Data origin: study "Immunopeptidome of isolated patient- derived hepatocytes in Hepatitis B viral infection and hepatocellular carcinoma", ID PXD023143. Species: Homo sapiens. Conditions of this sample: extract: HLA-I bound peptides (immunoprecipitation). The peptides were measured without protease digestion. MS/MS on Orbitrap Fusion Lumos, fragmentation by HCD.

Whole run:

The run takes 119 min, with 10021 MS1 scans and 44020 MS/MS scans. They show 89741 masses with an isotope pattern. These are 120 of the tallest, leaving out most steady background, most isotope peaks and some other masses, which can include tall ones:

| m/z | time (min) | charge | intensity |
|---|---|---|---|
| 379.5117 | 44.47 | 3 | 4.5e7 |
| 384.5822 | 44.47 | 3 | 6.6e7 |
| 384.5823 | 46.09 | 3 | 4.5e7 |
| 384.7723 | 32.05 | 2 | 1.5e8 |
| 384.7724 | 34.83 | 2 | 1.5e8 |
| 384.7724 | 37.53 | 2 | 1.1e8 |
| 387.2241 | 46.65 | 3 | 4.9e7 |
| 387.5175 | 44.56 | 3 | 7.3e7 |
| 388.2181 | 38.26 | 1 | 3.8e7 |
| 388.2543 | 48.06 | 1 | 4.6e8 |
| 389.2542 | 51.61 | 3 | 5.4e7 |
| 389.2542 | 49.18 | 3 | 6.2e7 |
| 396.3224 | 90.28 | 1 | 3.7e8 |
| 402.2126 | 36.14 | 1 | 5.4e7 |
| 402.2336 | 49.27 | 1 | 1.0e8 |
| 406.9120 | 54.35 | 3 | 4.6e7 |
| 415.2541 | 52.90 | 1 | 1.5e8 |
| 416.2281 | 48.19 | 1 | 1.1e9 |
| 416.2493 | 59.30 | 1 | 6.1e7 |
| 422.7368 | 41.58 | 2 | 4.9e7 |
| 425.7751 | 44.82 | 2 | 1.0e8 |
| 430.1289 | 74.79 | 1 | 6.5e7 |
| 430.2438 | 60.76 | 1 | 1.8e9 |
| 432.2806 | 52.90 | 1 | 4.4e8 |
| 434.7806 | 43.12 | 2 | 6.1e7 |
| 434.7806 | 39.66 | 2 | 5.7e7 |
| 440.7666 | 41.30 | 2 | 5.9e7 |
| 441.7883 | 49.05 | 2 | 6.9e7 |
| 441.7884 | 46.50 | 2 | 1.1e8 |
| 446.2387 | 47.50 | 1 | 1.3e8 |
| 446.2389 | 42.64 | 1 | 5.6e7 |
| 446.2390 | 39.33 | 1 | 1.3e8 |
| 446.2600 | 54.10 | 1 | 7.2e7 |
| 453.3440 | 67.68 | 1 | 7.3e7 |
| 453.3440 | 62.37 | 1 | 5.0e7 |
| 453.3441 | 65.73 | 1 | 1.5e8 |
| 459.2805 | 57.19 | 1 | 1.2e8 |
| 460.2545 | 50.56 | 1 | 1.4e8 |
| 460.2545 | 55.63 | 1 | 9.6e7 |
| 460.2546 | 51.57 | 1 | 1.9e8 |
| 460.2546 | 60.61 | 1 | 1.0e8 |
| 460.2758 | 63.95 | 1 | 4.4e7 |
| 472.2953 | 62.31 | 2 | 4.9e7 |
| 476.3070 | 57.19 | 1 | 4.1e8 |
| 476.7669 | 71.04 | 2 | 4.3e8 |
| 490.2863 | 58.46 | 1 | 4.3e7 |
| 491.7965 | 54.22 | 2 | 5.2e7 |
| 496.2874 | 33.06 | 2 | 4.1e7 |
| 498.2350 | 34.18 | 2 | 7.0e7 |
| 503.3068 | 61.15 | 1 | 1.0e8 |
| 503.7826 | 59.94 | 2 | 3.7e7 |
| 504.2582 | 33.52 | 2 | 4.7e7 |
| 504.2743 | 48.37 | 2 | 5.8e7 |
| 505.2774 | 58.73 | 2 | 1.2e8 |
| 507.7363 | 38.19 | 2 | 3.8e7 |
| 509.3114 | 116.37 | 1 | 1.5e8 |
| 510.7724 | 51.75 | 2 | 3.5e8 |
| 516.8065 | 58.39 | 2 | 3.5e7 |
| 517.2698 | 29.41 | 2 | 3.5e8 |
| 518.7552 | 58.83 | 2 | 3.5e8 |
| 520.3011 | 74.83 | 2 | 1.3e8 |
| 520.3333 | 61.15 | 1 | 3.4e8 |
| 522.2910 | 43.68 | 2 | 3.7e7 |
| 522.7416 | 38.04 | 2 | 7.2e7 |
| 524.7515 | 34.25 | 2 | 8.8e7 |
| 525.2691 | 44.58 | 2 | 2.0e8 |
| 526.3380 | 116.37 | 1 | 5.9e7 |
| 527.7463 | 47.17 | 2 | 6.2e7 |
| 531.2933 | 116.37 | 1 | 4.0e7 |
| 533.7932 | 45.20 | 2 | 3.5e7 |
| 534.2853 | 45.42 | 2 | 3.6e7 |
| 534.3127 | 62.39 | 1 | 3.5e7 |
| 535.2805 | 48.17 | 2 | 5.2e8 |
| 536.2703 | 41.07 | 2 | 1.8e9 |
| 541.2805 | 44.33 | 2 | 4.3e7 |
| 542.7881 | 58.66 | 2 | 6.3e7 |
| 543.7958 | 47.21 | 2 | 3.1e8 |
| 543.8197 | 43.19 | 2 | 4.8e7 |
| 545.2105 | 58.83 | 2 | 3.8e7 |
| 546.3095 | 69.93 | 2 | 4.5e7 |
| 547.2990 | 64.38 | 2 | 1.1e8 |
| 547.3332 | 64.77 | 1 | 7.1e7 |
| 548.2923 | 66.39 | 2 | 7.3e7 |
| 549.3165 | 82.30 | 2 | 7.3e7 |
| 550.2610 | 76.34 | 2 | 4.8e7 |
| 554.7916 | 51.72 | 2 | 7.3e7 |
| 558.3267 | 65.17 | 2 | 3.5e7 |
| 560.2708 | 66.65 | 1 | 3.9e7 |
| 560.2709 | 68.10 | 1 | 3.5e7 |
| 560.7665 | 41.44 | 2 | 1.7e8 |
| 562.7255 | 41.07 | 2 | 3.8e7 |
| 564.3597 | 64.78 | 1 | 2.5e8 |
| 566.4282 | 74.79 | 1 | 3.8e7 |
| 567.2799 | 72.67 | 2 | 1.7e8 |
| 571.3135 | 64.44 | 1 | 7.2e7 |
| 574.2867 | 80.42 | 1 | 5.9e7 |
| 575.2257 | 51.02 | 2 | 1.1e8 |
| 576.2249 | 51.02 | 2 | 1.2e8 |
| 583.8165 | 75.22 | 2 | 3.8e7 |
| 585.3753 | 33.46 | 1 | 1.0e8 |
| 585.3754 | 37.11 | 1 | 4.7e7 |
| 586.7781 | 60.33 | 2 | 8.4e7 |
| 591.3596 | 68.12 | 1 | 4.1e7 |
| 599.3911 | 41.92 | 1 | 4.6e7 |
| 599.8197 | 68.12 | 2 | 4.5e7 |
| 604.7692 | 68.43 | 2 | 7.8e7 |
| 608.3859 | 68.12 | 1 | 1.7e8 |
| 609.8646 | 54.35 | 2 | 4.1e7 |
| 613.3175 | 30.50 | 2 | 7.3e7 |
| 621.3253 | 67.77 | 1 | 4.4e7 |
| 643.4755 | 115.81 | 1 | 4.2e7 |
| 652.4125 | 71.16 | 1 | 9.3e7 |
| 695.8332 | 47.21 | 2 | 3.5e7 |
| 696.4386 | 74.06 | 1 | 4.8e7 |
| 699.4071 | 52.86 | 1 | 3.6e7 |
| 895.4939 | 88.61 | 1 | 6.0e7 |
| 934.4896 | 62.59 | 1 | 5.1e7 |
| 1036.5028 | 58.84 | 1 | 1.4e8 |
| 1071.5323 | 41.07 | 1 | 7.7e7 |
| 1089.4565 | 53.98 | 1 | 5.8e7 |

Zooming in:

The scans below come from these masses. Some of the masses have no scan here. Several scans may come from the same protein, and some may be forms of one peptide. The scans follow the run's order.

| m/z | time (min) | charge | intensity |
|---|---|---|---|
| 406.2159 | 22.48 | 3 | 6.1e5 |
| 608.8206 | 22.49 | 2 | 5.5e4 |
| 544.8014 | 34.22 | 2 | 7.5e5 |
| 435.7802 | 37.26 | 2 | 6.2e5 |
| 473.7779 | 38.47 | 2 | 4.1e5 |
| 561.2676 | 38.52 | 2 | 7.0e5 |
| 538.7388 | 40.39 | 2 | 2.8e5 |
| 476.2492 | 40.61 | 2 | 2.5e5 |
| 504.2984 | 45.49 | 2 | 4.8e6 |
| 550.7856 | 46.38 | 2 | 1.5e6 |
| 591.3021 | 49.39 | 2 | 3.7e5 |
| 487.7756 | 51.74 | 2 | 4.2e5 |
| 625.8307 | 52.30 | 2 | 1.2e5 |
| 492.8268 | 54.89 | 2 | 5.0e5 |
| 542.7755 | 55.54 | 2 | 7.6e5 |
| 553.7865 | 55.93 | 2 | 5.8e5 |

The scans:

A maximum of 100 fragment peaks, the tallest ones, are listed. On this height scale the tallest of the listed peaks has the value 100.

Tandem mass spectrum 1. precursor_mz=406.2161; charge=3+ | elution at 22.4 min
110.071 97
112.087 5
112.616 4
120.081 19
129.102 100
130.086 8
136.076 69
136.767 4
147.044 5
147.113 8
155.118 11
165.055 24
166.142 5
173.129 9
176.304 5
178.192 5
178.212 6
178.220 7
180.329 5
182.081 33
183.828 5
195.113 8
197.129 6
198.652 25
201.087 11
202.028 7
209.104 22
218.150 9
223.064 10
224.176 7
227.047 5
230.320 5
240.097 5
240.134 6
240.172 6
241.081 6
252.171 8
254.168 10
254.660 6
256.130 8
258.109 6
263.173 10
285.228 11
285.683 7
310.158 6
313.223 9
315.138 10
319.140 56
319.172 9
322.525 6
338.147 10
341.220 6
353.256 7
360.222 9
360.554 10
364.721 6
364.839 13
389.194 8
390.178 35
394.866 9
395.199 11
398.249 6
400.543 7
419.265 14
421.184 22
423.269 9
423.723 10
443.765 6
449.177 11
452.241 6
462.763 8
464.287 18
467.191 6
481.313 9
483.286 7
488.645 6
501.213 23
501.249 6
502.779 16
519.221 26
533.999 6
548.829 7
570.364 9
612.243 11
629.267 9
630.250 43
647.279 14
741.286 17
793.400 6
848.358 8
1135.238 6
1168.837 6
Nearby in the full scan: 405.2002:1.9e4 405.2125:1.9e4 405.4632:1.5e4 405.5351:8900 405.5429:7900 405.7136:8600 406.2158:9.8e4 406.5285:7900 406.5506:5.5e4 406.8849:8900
Proposed sequence: KKLAEQEAHY
Confidence in the match: high
Also possible: -
Protein: GTPase IMAP family member 4 (GIMAP4, Q9NUV9)
Identified fragments: 110.071 immonium H, 129.102 b2(2+), 136.076 immonium Y, 182.081 y1, 201.087 internal AE, 209.104 internal AH, 240.097 internal EQ-H2O, 240.172 b2-NH3, 258.109 internal EQ, 285.683 b5(2+), 313.223 internal KLA, 315.138 y5-H2O(2+), 319.140 y2, 338.147 internal EAH, 353.256 b3-NH3, 390.178 y3, 400.543 parent-NH3(3+), 501.213 y4-H2O, 519.221 y4, 570.364 b5, 629.267 y5-H2O, 630.250 y5-NH3, 647.279 y5

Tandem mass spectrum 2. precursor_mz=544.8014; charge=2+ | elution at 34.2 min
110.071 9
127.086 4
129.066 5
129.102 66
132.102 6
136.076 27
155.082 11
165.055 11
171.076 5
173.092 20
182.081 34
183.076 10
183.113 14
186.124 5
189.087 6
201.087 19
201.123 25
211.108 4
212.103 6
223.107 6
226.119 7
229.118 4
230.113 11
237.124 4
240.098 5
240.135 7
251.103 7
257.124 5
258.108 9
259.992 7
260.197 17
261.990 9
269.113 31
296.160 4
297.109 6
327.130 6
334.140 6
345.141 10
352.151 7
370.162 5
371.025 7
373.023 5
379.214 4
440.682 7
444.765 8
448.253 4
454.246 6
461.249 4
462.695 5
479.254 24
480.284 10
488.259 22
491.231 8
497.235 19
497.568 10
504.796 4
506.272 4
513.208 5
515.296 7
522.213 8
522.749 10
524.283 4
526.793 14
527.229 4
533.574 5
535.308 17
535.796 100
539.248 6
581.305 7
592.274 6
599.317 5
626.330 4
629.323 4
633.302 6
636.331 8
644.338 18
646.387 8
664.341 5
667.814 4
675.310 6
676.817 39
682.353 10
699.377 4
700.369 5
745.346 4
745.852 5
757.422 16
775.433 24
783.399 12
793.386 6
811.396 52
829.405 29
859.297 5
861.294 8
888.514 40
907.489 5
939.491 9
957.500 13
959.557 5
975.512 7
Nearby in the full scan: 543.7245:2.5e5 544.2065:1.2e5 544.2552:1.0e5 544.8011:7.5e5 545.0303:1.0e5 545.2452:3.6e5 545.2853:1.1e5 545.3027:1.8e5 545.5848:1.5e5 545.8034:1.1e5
Proposed sequence: EALERTEKL
Confidence in the match: high
Also possible: -
Protein: Alpha-actinin-1 (ACTN1, P12814)
Identified fragments: 132.102 y1, 173.092 a2, 183.076 b2-H2O, 201.087 b2, 260.197 y2, 296.160 b3-H2O, 379.214 y6-H2O(2+), 444.765 y7(2+), 479.254 b8(2+), 480.284 y8(2+), 515.296 internal RTEK, 535.796 parent-H2O(2+), 581.305 b5-H2O, 599.317 b5, 646.387 y5, 682.353 b6-H2O, 700.369 b6, 757.422 y6-H2O, 775.433 y6, 811.396 b7-H2O, 829.405 b7, 888.514 y7, 939.491 b8-H2O, 957.500 b8, 959.557 y8

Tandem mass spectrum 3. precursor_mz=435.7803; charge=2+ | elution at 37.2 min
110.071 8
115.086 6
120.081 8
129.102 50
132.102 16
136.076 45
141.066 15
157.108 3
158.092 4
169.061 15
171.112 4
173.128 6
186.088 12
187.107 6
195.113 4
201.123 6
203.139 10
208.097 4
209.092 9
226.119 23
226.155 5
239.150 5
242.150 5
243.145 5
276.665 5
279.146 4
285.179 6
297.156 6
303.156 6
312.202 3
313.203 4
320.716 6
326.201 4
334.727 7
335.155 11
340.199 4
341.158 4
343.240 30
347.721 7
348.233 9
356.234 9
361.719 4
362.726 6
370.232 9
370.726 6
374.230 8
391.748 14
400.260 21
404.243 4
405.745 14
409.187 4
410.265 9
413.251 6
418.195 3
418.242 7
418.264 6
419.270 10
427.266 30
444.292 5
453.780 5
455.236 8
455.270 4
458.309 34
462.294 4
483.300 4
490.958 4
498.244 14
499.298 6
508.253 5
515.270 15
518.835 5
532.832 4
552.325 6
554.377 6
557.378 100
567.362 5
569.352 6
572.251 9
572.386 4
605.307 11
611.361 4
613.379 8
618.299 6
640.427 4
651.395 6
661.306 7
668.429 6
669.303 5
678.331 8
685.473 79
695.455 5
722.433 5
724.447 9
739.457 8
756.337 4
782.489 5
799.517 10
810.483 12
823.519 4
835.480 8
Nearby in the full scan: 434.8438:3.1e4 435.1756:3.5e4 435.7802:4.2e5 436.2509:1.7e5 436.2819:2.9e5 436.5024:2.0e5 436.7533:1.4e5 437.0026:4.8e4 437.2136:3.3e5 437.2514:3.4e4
Proposed sequence: ANKVRVAL
Confidence in the match: high
Also possible: -
Protein: Lysine-specific demethylase 5C (KDM5C, P41229) (or a close relative)
Identified fragments: 132.102 y1, 158.092 a2, 169.061 b2-NH3, 171.112 internal VA, 186.088 b2, 203.139 y2, 243.145 internal NK, 276.665 b5-NH3(2+), 285.179 b5(2+), 297.156 b3-NH3, 326.201 b6-NH3(2+), 334.727 y6-NH3(2+), 343.240 y6(2+), 361.719 b7-NH3(2+), 370.232 b7(2+), 391.748 y7-NH3(2+), 400.260 y7(2+), 413.251 b4, 427.266 parent-NH3(2+), 458.309 y4, 552.325 b5-NH3, 557.378 y5, 569.352 b5, 651.395 b6-NH3, 685.473 y6, 722.433 b7-NH3, 739.457 b7, 782.489 y7-NH3, 799.517 y7

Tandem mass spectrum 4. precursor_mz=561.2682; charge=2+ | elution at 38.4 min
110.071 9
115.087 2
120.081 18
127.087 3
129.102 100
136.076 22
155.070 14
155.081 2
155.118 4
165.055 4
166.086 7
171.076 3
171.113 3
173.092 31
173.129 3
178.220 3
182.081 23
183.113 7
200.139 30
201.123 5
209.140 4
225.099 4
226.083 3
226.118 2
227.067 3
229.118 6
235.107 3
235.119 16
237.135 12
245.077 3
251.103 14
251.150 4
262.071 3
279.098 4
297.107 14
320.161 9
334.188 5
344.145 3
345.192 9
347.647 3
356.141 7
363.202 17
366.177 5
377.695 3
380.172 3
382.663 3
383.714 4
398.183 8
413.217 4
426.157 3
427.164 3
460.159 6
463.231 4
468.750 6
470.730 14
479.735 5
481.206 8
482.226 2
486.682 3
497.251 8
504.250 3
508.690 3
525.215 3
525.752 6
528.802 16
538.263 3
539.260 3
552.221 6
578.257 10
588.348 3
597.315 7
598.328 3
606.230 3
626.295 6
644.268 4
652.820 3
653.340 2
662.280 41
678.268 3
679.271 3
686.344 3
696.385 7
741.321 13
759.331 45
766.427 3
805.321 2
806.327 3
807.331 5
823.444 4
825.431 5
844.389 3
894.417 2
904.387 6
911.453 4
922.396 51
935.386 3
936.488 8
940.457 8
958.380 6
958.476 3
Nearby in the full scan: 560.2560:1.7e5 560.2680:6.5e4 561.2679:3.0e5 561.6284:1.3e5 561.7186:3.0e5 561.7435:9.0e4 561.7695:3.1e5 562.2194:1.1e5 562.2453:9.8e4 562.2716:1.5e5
Proposed sequence: AKYPHVEDY
Confidence in the match: high
Also possible: -
Protein: Proteasome activator complex subunit 3 (PSME3, P61289)
Identified fragments: 110.071 immonium H, 136.076 immonium Y, 182.081 y1, 183.113 b2-NH3, 200.139 b2, 201.123 internal VE-CO, 209.140 internal HV-CO, 227.067 internal ED-H2O, 229.118 internal VE, 235.119 internal PH, 237.135 internal HV, 245.077 internal ED, 279.098 y2-H2O, 297.107 y2, 334.188 internal PHV, 344.145 internal VED, 345.192 b3-H2O, 363.202 b3, 366.177 internal HVE, 380.172 y6(2+), 398.183 internal YPH, 413.217 b7(2+), 426.157 y3, 463.231 internal PHVE, 470.730 b8(2+), 481.206 internal HVED, 497.251 internal YPHV, 525.215 y4, 525.752 y8(2+), 578.257 internal PHVED, 597.315 b5, 644.268 y5-H2O, 662.280 y5, 696.385 b6, 741.321 y6-H2O, 759.331 y6, 825.431 b7, 904.387 y7-H2O, 922.396 y7, 940.457 b8

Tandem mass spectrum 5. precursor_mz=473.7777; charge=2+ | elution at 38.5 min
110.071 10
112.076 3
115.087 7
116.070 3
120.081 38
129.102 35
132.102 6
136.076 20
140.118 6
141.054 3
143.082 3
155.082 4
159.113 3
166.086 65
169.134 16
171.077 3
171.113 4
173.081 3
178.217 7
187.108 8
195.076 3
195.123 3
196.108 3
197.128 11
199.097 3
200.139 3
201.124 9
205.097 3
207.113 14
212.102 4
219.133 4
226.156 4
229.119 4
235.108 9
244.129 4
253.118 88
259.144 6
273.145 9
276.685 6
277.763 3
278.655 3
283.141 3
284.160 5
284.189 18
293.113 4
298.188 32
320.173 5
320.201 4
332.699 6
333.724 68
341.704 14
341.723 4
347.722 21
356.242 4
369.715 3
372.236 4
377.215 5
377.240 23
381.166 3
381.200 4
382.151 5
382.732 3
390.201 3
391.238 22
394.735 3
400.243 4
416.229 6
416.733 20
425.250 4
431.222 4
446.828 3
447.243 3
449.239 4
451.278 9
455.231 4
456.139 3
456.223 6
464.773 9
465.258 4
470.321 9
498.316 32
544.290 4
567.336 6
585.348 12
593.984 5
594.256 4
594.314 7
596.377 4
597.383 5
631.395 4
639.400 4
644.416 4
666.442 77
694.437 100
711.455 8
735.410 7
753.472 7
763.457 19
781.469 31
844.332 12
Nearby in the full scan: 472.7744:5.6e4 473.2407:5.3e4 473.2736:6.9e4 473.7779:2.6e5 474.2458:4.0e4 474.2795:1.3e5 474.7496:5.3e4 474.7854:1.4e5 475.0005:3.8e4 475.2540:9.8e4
Proposed sequence: AKRAAPVSF
Confidence in the match: high
Also possible: -
Protein: PHD and RING finger domain-containing protein 1 (PHRF1, Q9P1Y6)
Identified fragments: 115.087 internal AA-CO, 120.081 immonium F, 143.082 internal AA, 159.113 internal VS-CO, 166.086 y1, 169.134 internal PV-CO, 187.108 internal VS, 197.128 internal PV, 200.139 b2, 235.108 y2-H2O, 253.118 y2, 284.160 internal PVS, 298.188 b6(2+), 347.722 b7(2+), 356.242 b3, 391.238 b8(2+), 449.239 y4, 464.773 parent-H2O(2+), 470.321 a5, 498.316 b5, 666.442 a7, 694.437 b7, 753.472 a8, 763.457 b8-H2O, 781.469 b8

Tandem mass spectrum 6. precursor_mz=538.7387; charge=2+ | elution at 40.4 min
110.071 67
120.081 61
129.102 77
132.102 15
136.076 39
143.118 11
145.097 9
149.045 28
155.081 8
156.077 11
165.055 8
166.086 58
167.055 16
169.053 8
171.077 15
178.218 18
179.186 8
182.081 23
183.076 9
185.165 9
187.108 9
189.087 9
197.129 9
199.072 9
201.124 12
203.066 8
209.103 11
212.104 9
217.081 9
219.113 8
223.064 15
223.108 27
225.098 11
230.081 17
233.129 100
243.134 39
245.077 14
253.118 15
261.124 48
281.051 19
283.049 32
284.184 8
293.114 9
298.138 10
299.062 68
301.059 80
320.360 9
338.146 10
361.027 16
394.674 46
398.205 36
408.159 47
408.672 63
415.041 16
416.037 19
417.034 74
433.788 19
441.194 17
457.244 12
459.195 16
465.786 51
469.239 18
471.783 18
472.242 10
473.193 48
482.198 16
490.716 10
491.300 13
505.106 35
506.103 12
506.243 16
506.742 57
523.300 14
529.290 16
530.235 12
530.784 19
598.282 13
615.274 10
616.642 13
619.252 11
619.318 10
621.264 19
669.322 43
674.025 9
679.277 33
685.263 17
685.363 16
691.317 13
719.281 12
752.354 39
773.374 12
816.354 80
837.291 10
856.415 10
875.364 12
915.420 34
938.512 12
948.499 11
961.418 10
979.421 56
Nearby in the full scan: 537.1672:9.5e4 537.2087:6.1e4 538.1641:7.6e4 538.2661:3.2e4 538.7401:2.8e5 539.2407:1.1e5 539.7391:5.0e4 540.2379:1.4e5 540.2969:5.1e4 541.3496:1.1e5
Proposed sequence: PYM[Oxidation]AEAHEL
Confidence in the match: high
Also possible: -
Protein: Apolipoprotein A-V (APOA5, Q6Q788)
Identified fragments: 110.071 immonium H, 132.102 y1, 136.076 immonium Y, 233.129 a2, 243.134 y2-H2O, 261.124 b2, 338.146 internal EAH, 398.205 y3, 408.159 b3, 408.672 b7(2+), 469.239 y4, 473.193 b8(2+), 506.742 parent-CH4SO(2+), 598.282 y5, 615.274 b6-CH4SO, 669.322 y6, 679.277 b6, 752.354 y7-CH4SO, 816.354 y7, 915.420 y8-CH4SO, 961.418 y8-H2O, 979.421 y8

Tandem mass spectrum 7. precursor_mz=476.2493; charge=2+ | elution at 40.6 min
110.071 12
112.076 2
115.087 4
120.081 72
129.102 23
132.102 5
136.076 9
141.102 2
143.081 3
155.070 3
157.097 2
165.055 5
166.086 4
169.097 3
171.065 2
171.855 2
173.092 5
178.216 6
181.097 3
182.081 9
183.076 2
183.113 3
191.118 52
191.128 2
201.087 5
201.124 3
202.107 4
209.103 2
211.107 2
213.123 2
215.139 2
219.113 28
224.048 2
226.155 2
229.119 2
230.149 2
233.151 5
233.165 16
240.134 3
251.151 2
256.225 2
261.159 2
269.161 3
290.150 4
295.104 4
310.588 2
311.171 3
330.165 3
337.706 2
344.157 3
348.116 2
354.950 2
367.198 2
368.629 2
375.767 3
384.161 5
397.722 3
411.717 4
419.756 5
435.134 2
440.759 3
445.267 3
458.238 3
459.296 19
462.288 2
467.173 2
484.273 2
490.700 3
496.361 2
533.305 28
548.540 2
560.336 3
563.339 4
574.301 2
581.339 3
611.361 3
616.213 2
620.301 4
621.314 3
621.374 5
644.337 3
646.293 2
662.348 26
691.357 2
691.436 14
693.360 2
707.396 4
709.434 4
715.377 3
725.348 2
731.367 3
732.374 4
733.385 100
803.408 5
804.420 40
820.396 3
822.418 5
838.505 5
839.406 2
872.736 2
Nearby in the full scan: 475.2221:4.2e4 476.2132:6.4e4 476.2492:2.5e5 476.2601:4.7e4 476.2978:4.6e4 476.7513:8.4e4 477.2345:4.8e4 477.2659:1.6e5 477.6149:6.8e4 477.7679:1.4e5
Proposed sequence: FAAEGRSTL
Confidence in the match: high
Also possible: -
Protein: BRISC complex subunit Abraxas 2 (ABRAXAS2, Q15018)
Identified fragments: 115.087 internal AA-CO, 120.081 immonium F, 132.102 y1, 143.081 internal AA, 173.092 internal AE-CO, 183.076 internal AE-H2O, 191.118 a2, 201.087 internal AE, 215.139 y2-H2O, 219.113 b2, 233.151 y2, 290.150 b3, 367.198 y7(2+), 533.305 y5, 644.337 y6-H2O, 662.348 y6, 715.377 y7-H2O, 733.385 y7, 804.420 y8, 820.396 b8

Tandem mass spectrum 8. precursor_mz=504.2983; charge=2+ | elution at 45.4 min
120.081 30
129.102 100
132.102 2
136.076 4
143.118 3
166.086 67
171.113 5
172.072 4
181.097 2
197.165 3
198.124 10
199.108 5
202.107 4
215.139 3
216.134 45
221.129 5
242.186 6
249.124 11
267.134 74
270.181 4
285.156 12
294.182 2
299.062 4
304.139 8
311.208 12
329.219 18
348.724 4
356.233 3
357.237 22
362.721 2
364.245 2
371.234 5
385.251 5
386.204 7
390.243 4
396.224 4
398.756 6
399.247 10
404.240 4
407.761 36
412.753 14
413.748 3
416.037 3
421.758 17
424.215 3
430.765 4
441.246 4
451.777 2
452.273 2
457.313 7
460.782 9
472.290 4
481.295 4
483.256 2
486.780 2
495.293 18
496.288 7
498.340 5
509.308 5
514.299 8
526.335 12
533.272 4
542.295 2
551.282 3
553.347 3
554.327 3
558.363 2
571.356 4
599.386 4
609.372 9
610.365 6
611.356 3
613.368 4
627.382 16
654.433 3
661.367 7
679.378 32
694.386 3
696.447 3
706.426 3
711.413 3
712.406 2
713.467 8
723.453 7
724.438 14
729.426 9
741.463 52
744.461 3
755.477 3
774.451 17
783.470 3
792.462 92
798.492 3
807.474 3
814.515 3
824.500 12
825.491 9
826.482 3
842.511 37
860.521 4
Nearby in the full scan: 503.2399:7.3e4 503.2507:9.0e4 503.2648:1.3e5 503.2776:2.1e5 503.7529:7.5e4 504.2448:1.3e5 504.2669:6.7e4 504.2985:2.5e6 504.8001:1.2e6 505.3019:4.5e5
Proposed sequence: SKLKNGLTF
Confidence in the match: high
Also possible: -
Protein: Rho guanine nucleotide exchange factor 18 (ARHGEF18, Q6ZSZ5)
Identified fragments: 120.081 immonium F, 143.118 internal GL-CO, 166.086 y1, 171.113 internal GL, 172.072 internal NG, 198.124 b2-H2O, 199.108 b2-NH3, 215.139 internal LT, 216.134 b2, 242.186 internal KL, 249.124 y2-H2O, 267.134 y2, 285.156 internal NGL, 311.208 b3-H2O, 329.219 b3, 362.721 b7-NH3(2+), 371.234 b7(2+), 386.204 internal NGLT, 412.753 b8-H2O(2+), 421.758 b8(2+), 451.777 y8-H2O(2+), 452.273 y8-NH3(2+), 457.313 b4, 460.782 y8(2+), 495.293 parent-H2O(2+), 533.272 y5-H2O, 551.282 y5, 553.347 b5-H2O, 554.327 b5-NH3, 571.356 b5, 610.365 b6-H2O, 611.356 b6-NH3, 661.367 y6-H2O, 679.378 y6, 713.467 a7, 723.453 b7-H2O, 724.438 b7-NH3, 741.463 b7, 774.451 y7-H2O, 792.462 y7, 814.515 a8, 824.500 b8-H2O, 825.491 b8-NH3, 842.511 b8

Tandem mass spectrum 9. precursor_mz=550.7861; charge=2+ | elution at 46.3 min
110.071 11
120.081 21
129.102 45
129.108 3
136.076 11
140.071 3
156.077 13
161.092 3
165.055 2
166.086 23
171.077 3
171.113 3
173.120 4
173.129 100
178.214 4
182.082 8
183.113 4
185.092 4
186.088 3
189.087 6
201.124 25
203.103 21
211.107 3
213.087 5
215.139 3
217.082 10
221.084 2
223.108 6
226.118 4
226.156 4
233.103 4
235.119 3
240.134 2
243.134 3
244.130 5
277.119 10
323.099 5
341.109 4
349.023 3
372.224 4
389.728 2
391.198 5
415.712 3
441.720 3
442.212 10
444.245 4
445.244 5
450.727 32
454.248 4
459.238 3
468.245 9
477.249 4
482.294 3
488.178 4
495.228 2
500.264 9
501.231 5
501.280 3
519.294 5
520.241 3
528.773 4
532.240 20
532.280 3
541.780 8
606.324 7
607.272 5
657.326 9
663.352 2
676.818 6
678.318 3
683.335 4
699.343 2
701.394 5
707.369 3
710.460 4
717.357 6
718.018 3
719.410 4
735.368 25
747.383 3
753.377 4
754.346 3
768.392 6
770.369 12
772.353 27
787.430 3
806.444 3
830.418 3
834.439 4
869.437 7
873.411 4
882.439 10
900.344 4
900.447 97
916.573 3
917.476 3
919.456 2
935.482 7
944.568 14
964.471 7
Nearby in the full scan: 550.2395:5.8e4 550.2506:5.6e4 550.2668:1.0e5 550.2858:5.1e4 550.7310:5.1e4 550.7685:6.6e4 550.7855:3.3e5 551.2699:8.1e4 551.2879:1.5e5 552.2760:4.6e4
Proposed sequence: TVKDKFSEF
Confidence in the match: high
Also possible: -
Protein: Apolipoprotein C-III (APOC3, P02656)
Identified fragments: 120.081 immonium F, 166.086 y1, 173.129 a2, 183.113 b2-H2O, 189.087 internal SE-CO, 201.124 b2, 217.082 internal SE, 244.130 internal KD, 277.119 y2-H2O, 372.224 internal KDK, 391.198 internal DKF, 441.720 y7-H2O(2+), 442.212 y7-NH3(2+), 444.245 b4, 450.727 y7(2+), 459.238 b8-H2O(2+), 468.245 b8(2+), 500.264 y8(2+), 519.294 internal KDKF, 541.780 parent-H2O(2+), 657.326 y5, 701.394 b6-H2O, 719.410 b6, 754.346 y6-H2O, 772.353 y6, 806.444 b7, 882.439 y7-H2O, 900.447 y7, 917.476 b8-H2O, 935.482 b8

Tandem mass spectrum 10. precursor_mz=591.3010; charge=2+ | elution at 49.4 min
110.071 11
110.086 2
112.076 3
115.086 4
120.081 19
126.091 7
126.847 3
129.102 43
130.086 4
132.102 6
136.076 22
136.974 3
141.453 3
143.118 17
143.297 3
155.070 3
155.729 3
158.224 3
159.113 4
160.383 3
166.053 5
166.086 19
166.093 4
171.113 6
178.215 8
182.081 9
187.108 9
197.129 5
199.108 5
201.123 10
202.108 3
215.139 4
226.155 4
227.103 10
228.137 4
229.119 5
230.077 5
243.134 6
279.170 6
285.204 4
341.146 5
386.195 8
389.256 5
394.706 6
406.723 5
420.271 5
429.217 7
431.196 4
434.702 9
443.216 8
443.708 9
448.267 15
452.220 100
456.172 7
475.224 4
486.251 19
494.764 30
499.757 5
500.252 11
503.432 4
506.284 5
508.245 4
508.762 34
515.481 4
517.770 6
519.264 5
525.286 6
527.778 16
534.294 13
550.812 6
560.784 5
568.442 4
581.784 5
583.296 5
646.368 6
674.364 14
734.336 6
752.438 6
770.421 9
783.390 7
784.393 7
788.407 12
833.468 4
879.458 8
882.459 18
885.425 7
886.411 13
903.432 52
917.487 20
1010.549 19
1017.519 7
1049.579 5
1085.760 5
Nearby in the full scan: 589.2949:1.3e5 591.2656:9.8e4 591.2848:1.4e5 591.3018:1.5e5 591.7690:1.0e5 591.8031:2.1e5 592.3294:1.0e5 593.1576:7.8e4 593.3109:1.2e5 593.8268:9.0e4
Proposed sequence: RKYPENDLF
Confidence in the match: high
Also possible: -
Protein: Lysine-specific demethylase 5A (KDM5A, P29375)
Identified fragments: 120.081 immonium F, 136.076 immonium Y, 166.086 y1, 199.108 internal PE-CO, 201.123 internal DL-CO, 227.103 internal PE, 229.119 internal DL, 230.077 internal ND, 279.170 y2, 285.204 b2, 341.146 internal PEN, 386.195 b6-NH3(2+), 394.706 b6(2+), 420.271 a3, 443.216 b7-H2O(2+), 443.708 b7-NH3(2+), 448.267 b3, 452.220 b7(2+), 456.172 internal PEND, 499.757 b8-H2O(2+), 500.252 b8-NH3(2+), 508.245 y4, 508.762 b8(2+), 646.368 a5, 674.364 b5, 734.336 y6, 788.407 b6, 885.425 b7-H2O, 886.411 b7-NH3, 903.432 b7

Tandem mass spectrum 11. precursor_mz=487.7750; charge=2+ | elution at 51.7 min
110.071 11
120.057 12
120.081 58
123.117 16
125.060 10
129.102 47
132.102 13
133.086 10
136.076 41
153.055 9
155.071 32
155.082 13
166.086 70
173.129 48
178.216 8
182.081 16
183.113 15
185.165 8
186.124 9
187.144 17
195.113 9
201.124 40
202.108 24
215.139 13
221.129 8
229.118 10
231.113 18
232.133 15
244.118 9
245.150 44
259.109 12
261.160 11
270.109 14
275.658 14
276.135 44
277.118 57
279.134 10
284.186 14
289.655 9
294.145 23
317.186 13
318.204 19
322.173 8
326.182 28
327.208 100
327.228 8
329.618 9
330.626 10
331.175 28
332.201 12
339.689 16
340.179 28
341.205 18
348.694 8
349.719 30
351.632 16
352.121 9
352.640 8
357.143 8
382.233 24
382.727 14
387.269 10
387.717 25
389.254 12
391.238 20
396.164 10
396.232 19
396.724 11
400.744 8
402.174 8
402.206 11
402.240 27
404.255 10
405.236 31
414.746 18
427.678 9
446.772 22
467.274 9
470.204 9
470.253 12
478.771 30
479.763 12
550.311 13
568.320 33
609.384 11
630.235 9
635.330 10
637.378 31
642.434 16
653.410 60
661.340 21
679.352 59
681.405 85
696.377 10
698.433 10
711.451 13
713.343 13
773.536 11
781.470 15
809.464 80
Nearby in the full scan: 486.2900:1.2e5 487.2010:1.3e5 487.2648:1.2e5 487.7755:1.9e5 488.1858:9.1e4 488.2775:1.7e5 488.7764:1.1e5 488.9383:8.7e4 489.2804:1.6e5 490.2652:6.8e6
Proposed sequence: [Gln->pyro-Glu]-QKRATIQF
Confidence in the match: medium
Also possible: -
Protein: Ribosomal oxygenase 2 (RIOX2, Q8IUF8), if the peptide is right
Identified fragments: 120.081 immonium F, 166.086 y1, 275.658 b5-H2O(2+), 276.135 y2-H2O, 277.118 y2-NH3, 294.145 y2, 332.201 b6-H2O(2+), 341.205 b6(2+), 396.232 b3, 396.724 b7-NH3(2+), 405.236 b7(2+), 467.274 b4, 478.771 parent-H2O(2+), 550.311 b5-H2O, 568.320 b5, 653.410 a6, 681.405 b6, 781.470 a7, 809.464 b7

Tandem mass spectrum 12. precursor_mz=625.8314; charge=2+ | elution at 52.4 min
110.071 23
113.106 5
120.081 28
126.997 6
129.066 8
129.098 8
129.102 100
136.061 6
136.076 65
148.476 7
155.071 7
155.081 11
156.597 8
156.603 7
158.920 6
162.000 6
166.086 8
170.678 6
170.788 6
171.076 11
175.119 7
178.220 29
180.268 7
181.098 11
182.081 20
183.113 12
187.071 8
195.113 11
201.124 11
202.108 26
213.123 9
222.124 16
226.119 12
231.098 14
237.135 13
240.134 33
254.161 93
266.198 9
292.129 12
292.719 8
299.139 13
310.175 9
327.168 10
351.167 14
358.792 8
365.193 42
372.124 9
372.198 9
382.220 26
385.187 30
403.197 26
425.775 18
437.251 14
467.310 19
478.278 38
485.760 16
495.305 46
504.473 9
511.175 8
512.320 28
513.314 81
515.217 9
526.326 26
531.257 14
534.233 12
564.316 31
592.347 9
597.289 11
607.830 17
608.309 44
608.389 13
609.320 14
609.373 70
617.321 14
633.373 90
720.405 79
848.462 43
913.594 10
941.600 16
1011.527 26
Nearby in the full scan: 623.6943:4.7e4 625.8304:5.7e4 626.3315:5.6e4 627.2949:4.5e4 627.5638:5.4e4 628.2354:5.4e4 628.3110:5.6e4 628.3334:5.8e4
Proposed sequence: [Gln->pyro-Glu]-QKYQSPVRVY
Confidence in the match: high
Also possible: -
Protein: SEC14-like protein 1 (SEC14L1, Q92503)
Identified fragments: 136.076 immonium Y, 182.081 y1, 222.124 b2-H2O, 240.134 b2, 385.187 b3-H2O, 403.197 b3, 437.251 y3, 485.760 b8(2+), 531.257 b4, 617.321 parent-NH3(2+), 633.373 y5, 720.405 y6, 848.462 y7, 1011.527 y8

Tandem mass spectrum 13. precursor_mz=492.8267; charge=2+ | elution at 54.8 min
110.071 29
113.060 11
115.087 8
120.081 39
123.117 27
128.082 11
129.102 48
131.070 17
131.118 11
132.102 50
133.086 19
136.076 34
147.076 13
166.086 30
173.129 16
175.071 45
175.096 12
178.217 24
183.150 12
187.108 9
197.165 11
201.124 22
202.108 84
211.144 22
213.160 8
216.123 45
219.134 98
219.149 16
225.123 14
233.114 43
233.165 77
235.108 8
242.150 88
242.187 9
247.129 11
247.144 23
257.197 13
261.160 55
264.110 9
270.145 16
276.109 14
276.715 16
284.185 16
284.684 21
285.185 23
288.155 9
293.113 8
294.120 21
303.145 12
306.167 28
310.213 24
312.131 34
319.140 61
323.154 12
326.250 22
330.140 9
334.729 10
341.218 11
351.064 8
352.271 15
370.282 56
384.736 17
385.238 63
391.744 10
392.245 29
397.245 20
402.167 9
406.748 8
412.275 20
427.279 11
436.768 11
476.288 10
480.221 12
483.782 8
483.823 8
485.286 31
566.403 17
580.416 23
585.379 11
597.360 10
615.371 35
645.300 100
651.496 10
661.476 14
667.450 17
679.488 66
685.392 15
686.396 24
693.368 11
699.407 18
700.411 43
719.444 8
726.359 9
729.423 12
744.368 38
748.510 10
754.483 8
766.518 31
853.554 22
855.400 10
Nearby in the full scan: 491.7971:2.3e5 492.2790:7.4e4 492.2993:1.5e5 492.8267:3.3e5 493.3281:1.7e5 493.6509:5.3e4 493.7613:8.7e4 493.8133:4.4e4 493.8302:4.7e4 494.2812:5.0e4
Proposed sequence: KKIPIVSSL
Confidence in the match: high
Also possible: -
Protein: Na(+)/H(+) exchange regulatory cofactor NHE-RF3 (PDZK1, Q5T2W1) (or a close relative)
Identified fragments: 132.102 y1, 201.124 y2-H2O, 219.134 y2, 257.197 b2, 288.155 y3-H2O, 306.167 y3, 310.213 internal PIV, 352.271 b3-H2O, 370.282 b3, 397.245 internal PIVS, 427.279 b8(2+), 483.823 parent-H2O(2+), 580.416 b5, 597.360 y6-H2O, 615.371 y6, 651.496 a6, 661.476 b6-H2O, 679.488 b6, 748.510 b7-H2O, 766.518 b7, 853.554 b8

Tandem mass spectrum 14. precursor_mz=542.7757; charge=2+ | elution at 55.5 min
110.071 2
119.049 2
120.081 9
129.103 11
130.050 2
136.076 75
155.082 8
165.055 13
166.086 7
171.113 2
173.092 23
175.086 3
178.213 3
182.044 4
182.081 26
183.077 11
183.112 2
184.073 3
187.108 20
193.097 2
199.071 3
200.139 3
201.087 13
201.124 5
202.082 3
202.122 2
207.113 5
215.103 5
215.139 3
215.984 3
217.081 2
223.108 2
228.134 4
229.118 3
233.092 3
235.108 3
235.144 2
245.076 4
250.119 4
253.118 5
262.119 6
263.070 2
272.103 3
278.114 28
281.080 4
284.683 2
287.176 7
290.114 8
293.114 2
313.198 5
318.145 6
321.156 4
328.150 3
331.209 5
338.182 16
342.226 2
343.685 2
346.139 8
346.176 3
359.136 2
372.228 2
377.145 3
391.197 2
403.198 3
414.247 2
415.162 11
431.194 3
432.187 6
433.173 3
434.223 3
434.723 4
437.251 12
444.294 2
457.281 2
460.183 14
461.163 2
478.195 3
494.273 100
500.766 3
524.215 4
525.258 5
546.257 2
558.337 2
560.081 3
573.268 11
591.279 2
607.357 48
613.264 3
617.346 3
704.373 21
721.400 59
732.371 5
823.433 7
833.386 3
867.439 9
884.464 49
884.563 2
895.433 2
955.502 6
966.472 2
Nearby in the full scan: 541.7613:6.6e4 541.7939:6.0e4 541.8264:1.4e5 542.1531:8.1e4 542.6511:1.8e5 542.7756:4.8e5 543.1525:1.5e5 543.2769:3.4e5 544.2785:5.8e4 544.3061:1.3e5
Proposed sequence: EAYNLGVRY
Confidence in the match: high
Also possible: -
Protein: Betaine--homocysteine S-methyltransferase 1 (BHMT, Q93088) (or a close relative)
Identified fragments: 136.076 immonium Y, 171.113 internal LG, 173.092 a2, 182.081 y1, 183.077 b2-H2O, 200.139 internal NL-CO, 201.087 b2, 207.113 internal AY-CO, 228.134 internal NL, 235.108 internal AY, 250.119 internal YN-CO, 278.114 internal YN, 313.198 internal GVR, 321.156 y2-NH3, 338.182 y2, 346.139 b3-H2O, 391.197 internal YNL, 434.223 y7-NH3(2+), 437.251 y3, 460.183 b4-H2O, 461.163 b4-NH3, 478.195 b4, 494.273 y4, 573.268 b5-H2O, 591.279 b5, 607.357 y5, 704.373 y6-NH3, 721.400 y6, 867.439 y7-NH3, 884.464 y7, 955.502 y8

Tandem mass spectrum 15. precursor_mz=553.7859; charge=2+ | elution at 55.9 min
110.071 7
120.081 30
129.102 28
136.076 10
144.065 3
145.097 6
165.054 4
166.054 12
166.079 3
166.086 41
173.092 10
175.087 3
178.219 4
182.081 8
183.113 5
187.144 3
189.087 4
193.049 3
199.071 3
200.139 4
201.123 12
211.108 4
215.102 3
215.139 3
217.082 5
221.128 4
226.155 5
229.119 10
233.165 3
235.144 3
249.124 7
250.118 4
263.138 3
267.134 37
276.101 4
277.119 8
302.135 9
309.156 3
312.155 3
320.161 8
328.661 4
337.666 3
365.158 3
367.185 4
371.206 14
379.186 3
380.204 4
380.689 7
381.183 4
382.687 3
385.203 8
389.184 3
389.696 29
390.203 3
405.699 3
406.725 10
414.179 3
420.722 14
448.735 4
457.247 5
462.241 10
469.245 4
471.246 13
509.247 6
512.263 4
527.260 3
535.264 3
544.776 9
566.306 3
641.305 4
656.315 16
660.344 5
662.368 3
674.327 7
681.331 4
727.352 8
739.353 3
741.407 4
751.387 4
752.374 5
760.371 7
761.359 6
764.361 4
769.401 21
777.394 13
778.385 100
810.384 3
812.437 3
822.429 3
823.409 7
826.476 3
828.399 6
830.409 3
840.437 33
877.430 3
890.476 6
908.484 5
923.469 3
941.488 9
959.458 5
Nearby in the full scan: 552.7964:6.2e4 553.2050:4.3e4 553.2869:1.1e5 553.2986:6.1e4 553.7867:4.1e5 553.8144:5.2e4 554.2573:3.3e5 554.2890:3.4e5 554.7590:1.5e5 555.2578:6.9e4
Proposed sequence: KNHEFIATF
Confidence in the match: high
Also possible: -
Protein: Protein kinase C delta type (PRKCD, Q05655)
Identified fragments: 110.071 immonium H, 120.081 immonium F, 166.086 y1, 249.124 y2-H2O, 267.134 y2, 320.161 y3-H2O, 328.661 b5(2+), 380.204 b3, 385.203 b6(2+), 390.203 internal EFI, 414.179 internal HEF, 420.722 b7(2+), 462.241 b8-H2O(2+), 471.246 b8(2+), 509.247 b4, 527.260 internal HEFI, 544.776 parent-H2O(2+), 656.315 b5, 741.407 a6, 751.387 b6-H2O, 752.374 b6-NH3, 769.401 b6, 812.437 a7, 822.429 b7-H2O, 823.409 b7-NH3, 840.437 b7, 923.469 b8-H2O, 941.488 b8

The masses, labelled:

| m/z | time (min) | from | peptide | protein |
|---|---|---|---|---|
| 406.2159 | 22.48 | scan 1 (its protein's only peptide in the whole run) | KKLAEQEAHY | GIMAP4 (rests on one peptide) |
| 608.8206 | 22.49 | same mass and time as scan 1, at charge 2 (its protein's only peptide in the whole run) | KKLAEQEAHY | GIMAP4 (rests on one peptide) |
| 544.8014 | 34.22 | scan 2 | EALERTEKL | ACTN1 |
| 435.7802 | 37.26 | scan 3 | ANKVRVAL | KDM5C (or a close relative) |
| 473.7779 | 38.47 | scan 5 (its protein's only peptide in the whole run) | AKRAAPVSF | PHRF1 (rests on one peptide) |
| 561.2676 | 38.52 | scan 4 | AKYPHVEDY | PSME3 |
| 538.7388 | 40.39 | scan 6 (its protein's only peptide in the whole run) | PYM[Oxidation]AEAHEL | APOA5 (rests on one peptide) |
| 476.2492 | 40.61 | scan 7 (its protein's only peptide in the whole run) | FAAEGRSTL | ABRAXAS2 (rests on one peptide) |
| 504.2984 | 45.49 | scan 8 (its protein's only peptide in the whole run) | SKLKNGLTF | ARHGEF18 (rests on one peptide) |
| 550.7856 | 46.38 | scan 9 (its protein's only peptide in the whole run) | TVKDKFSEF | APOC3 (rests on one peptide) |
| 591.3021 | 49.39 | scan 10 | RKYPENDLF | KDM5A |
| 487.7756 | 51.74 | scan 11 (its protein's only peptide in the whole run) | [Gln->pyro-Glu]-QKRATIQF (uncertain) | RIOX2, if the peptide is right (rests on one peptide) |
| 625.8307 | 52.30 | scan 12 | [Gln->pyro-Glu]-QKYQSPVRVY | SEC14L1 |
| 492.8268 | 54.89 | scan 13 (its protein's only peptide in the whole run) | KKIPIVSSL | PDZK1 (or a close relative) (rests on one peptide) |
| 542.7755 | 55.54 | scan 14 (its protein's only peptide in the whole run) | EAYNLGVRY | BHMT (or a close relative) (rests on one peptide) |
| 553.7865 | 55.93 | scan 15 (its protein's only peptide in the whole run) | KNHEFIATF | PRKCD (rests on one peptide) |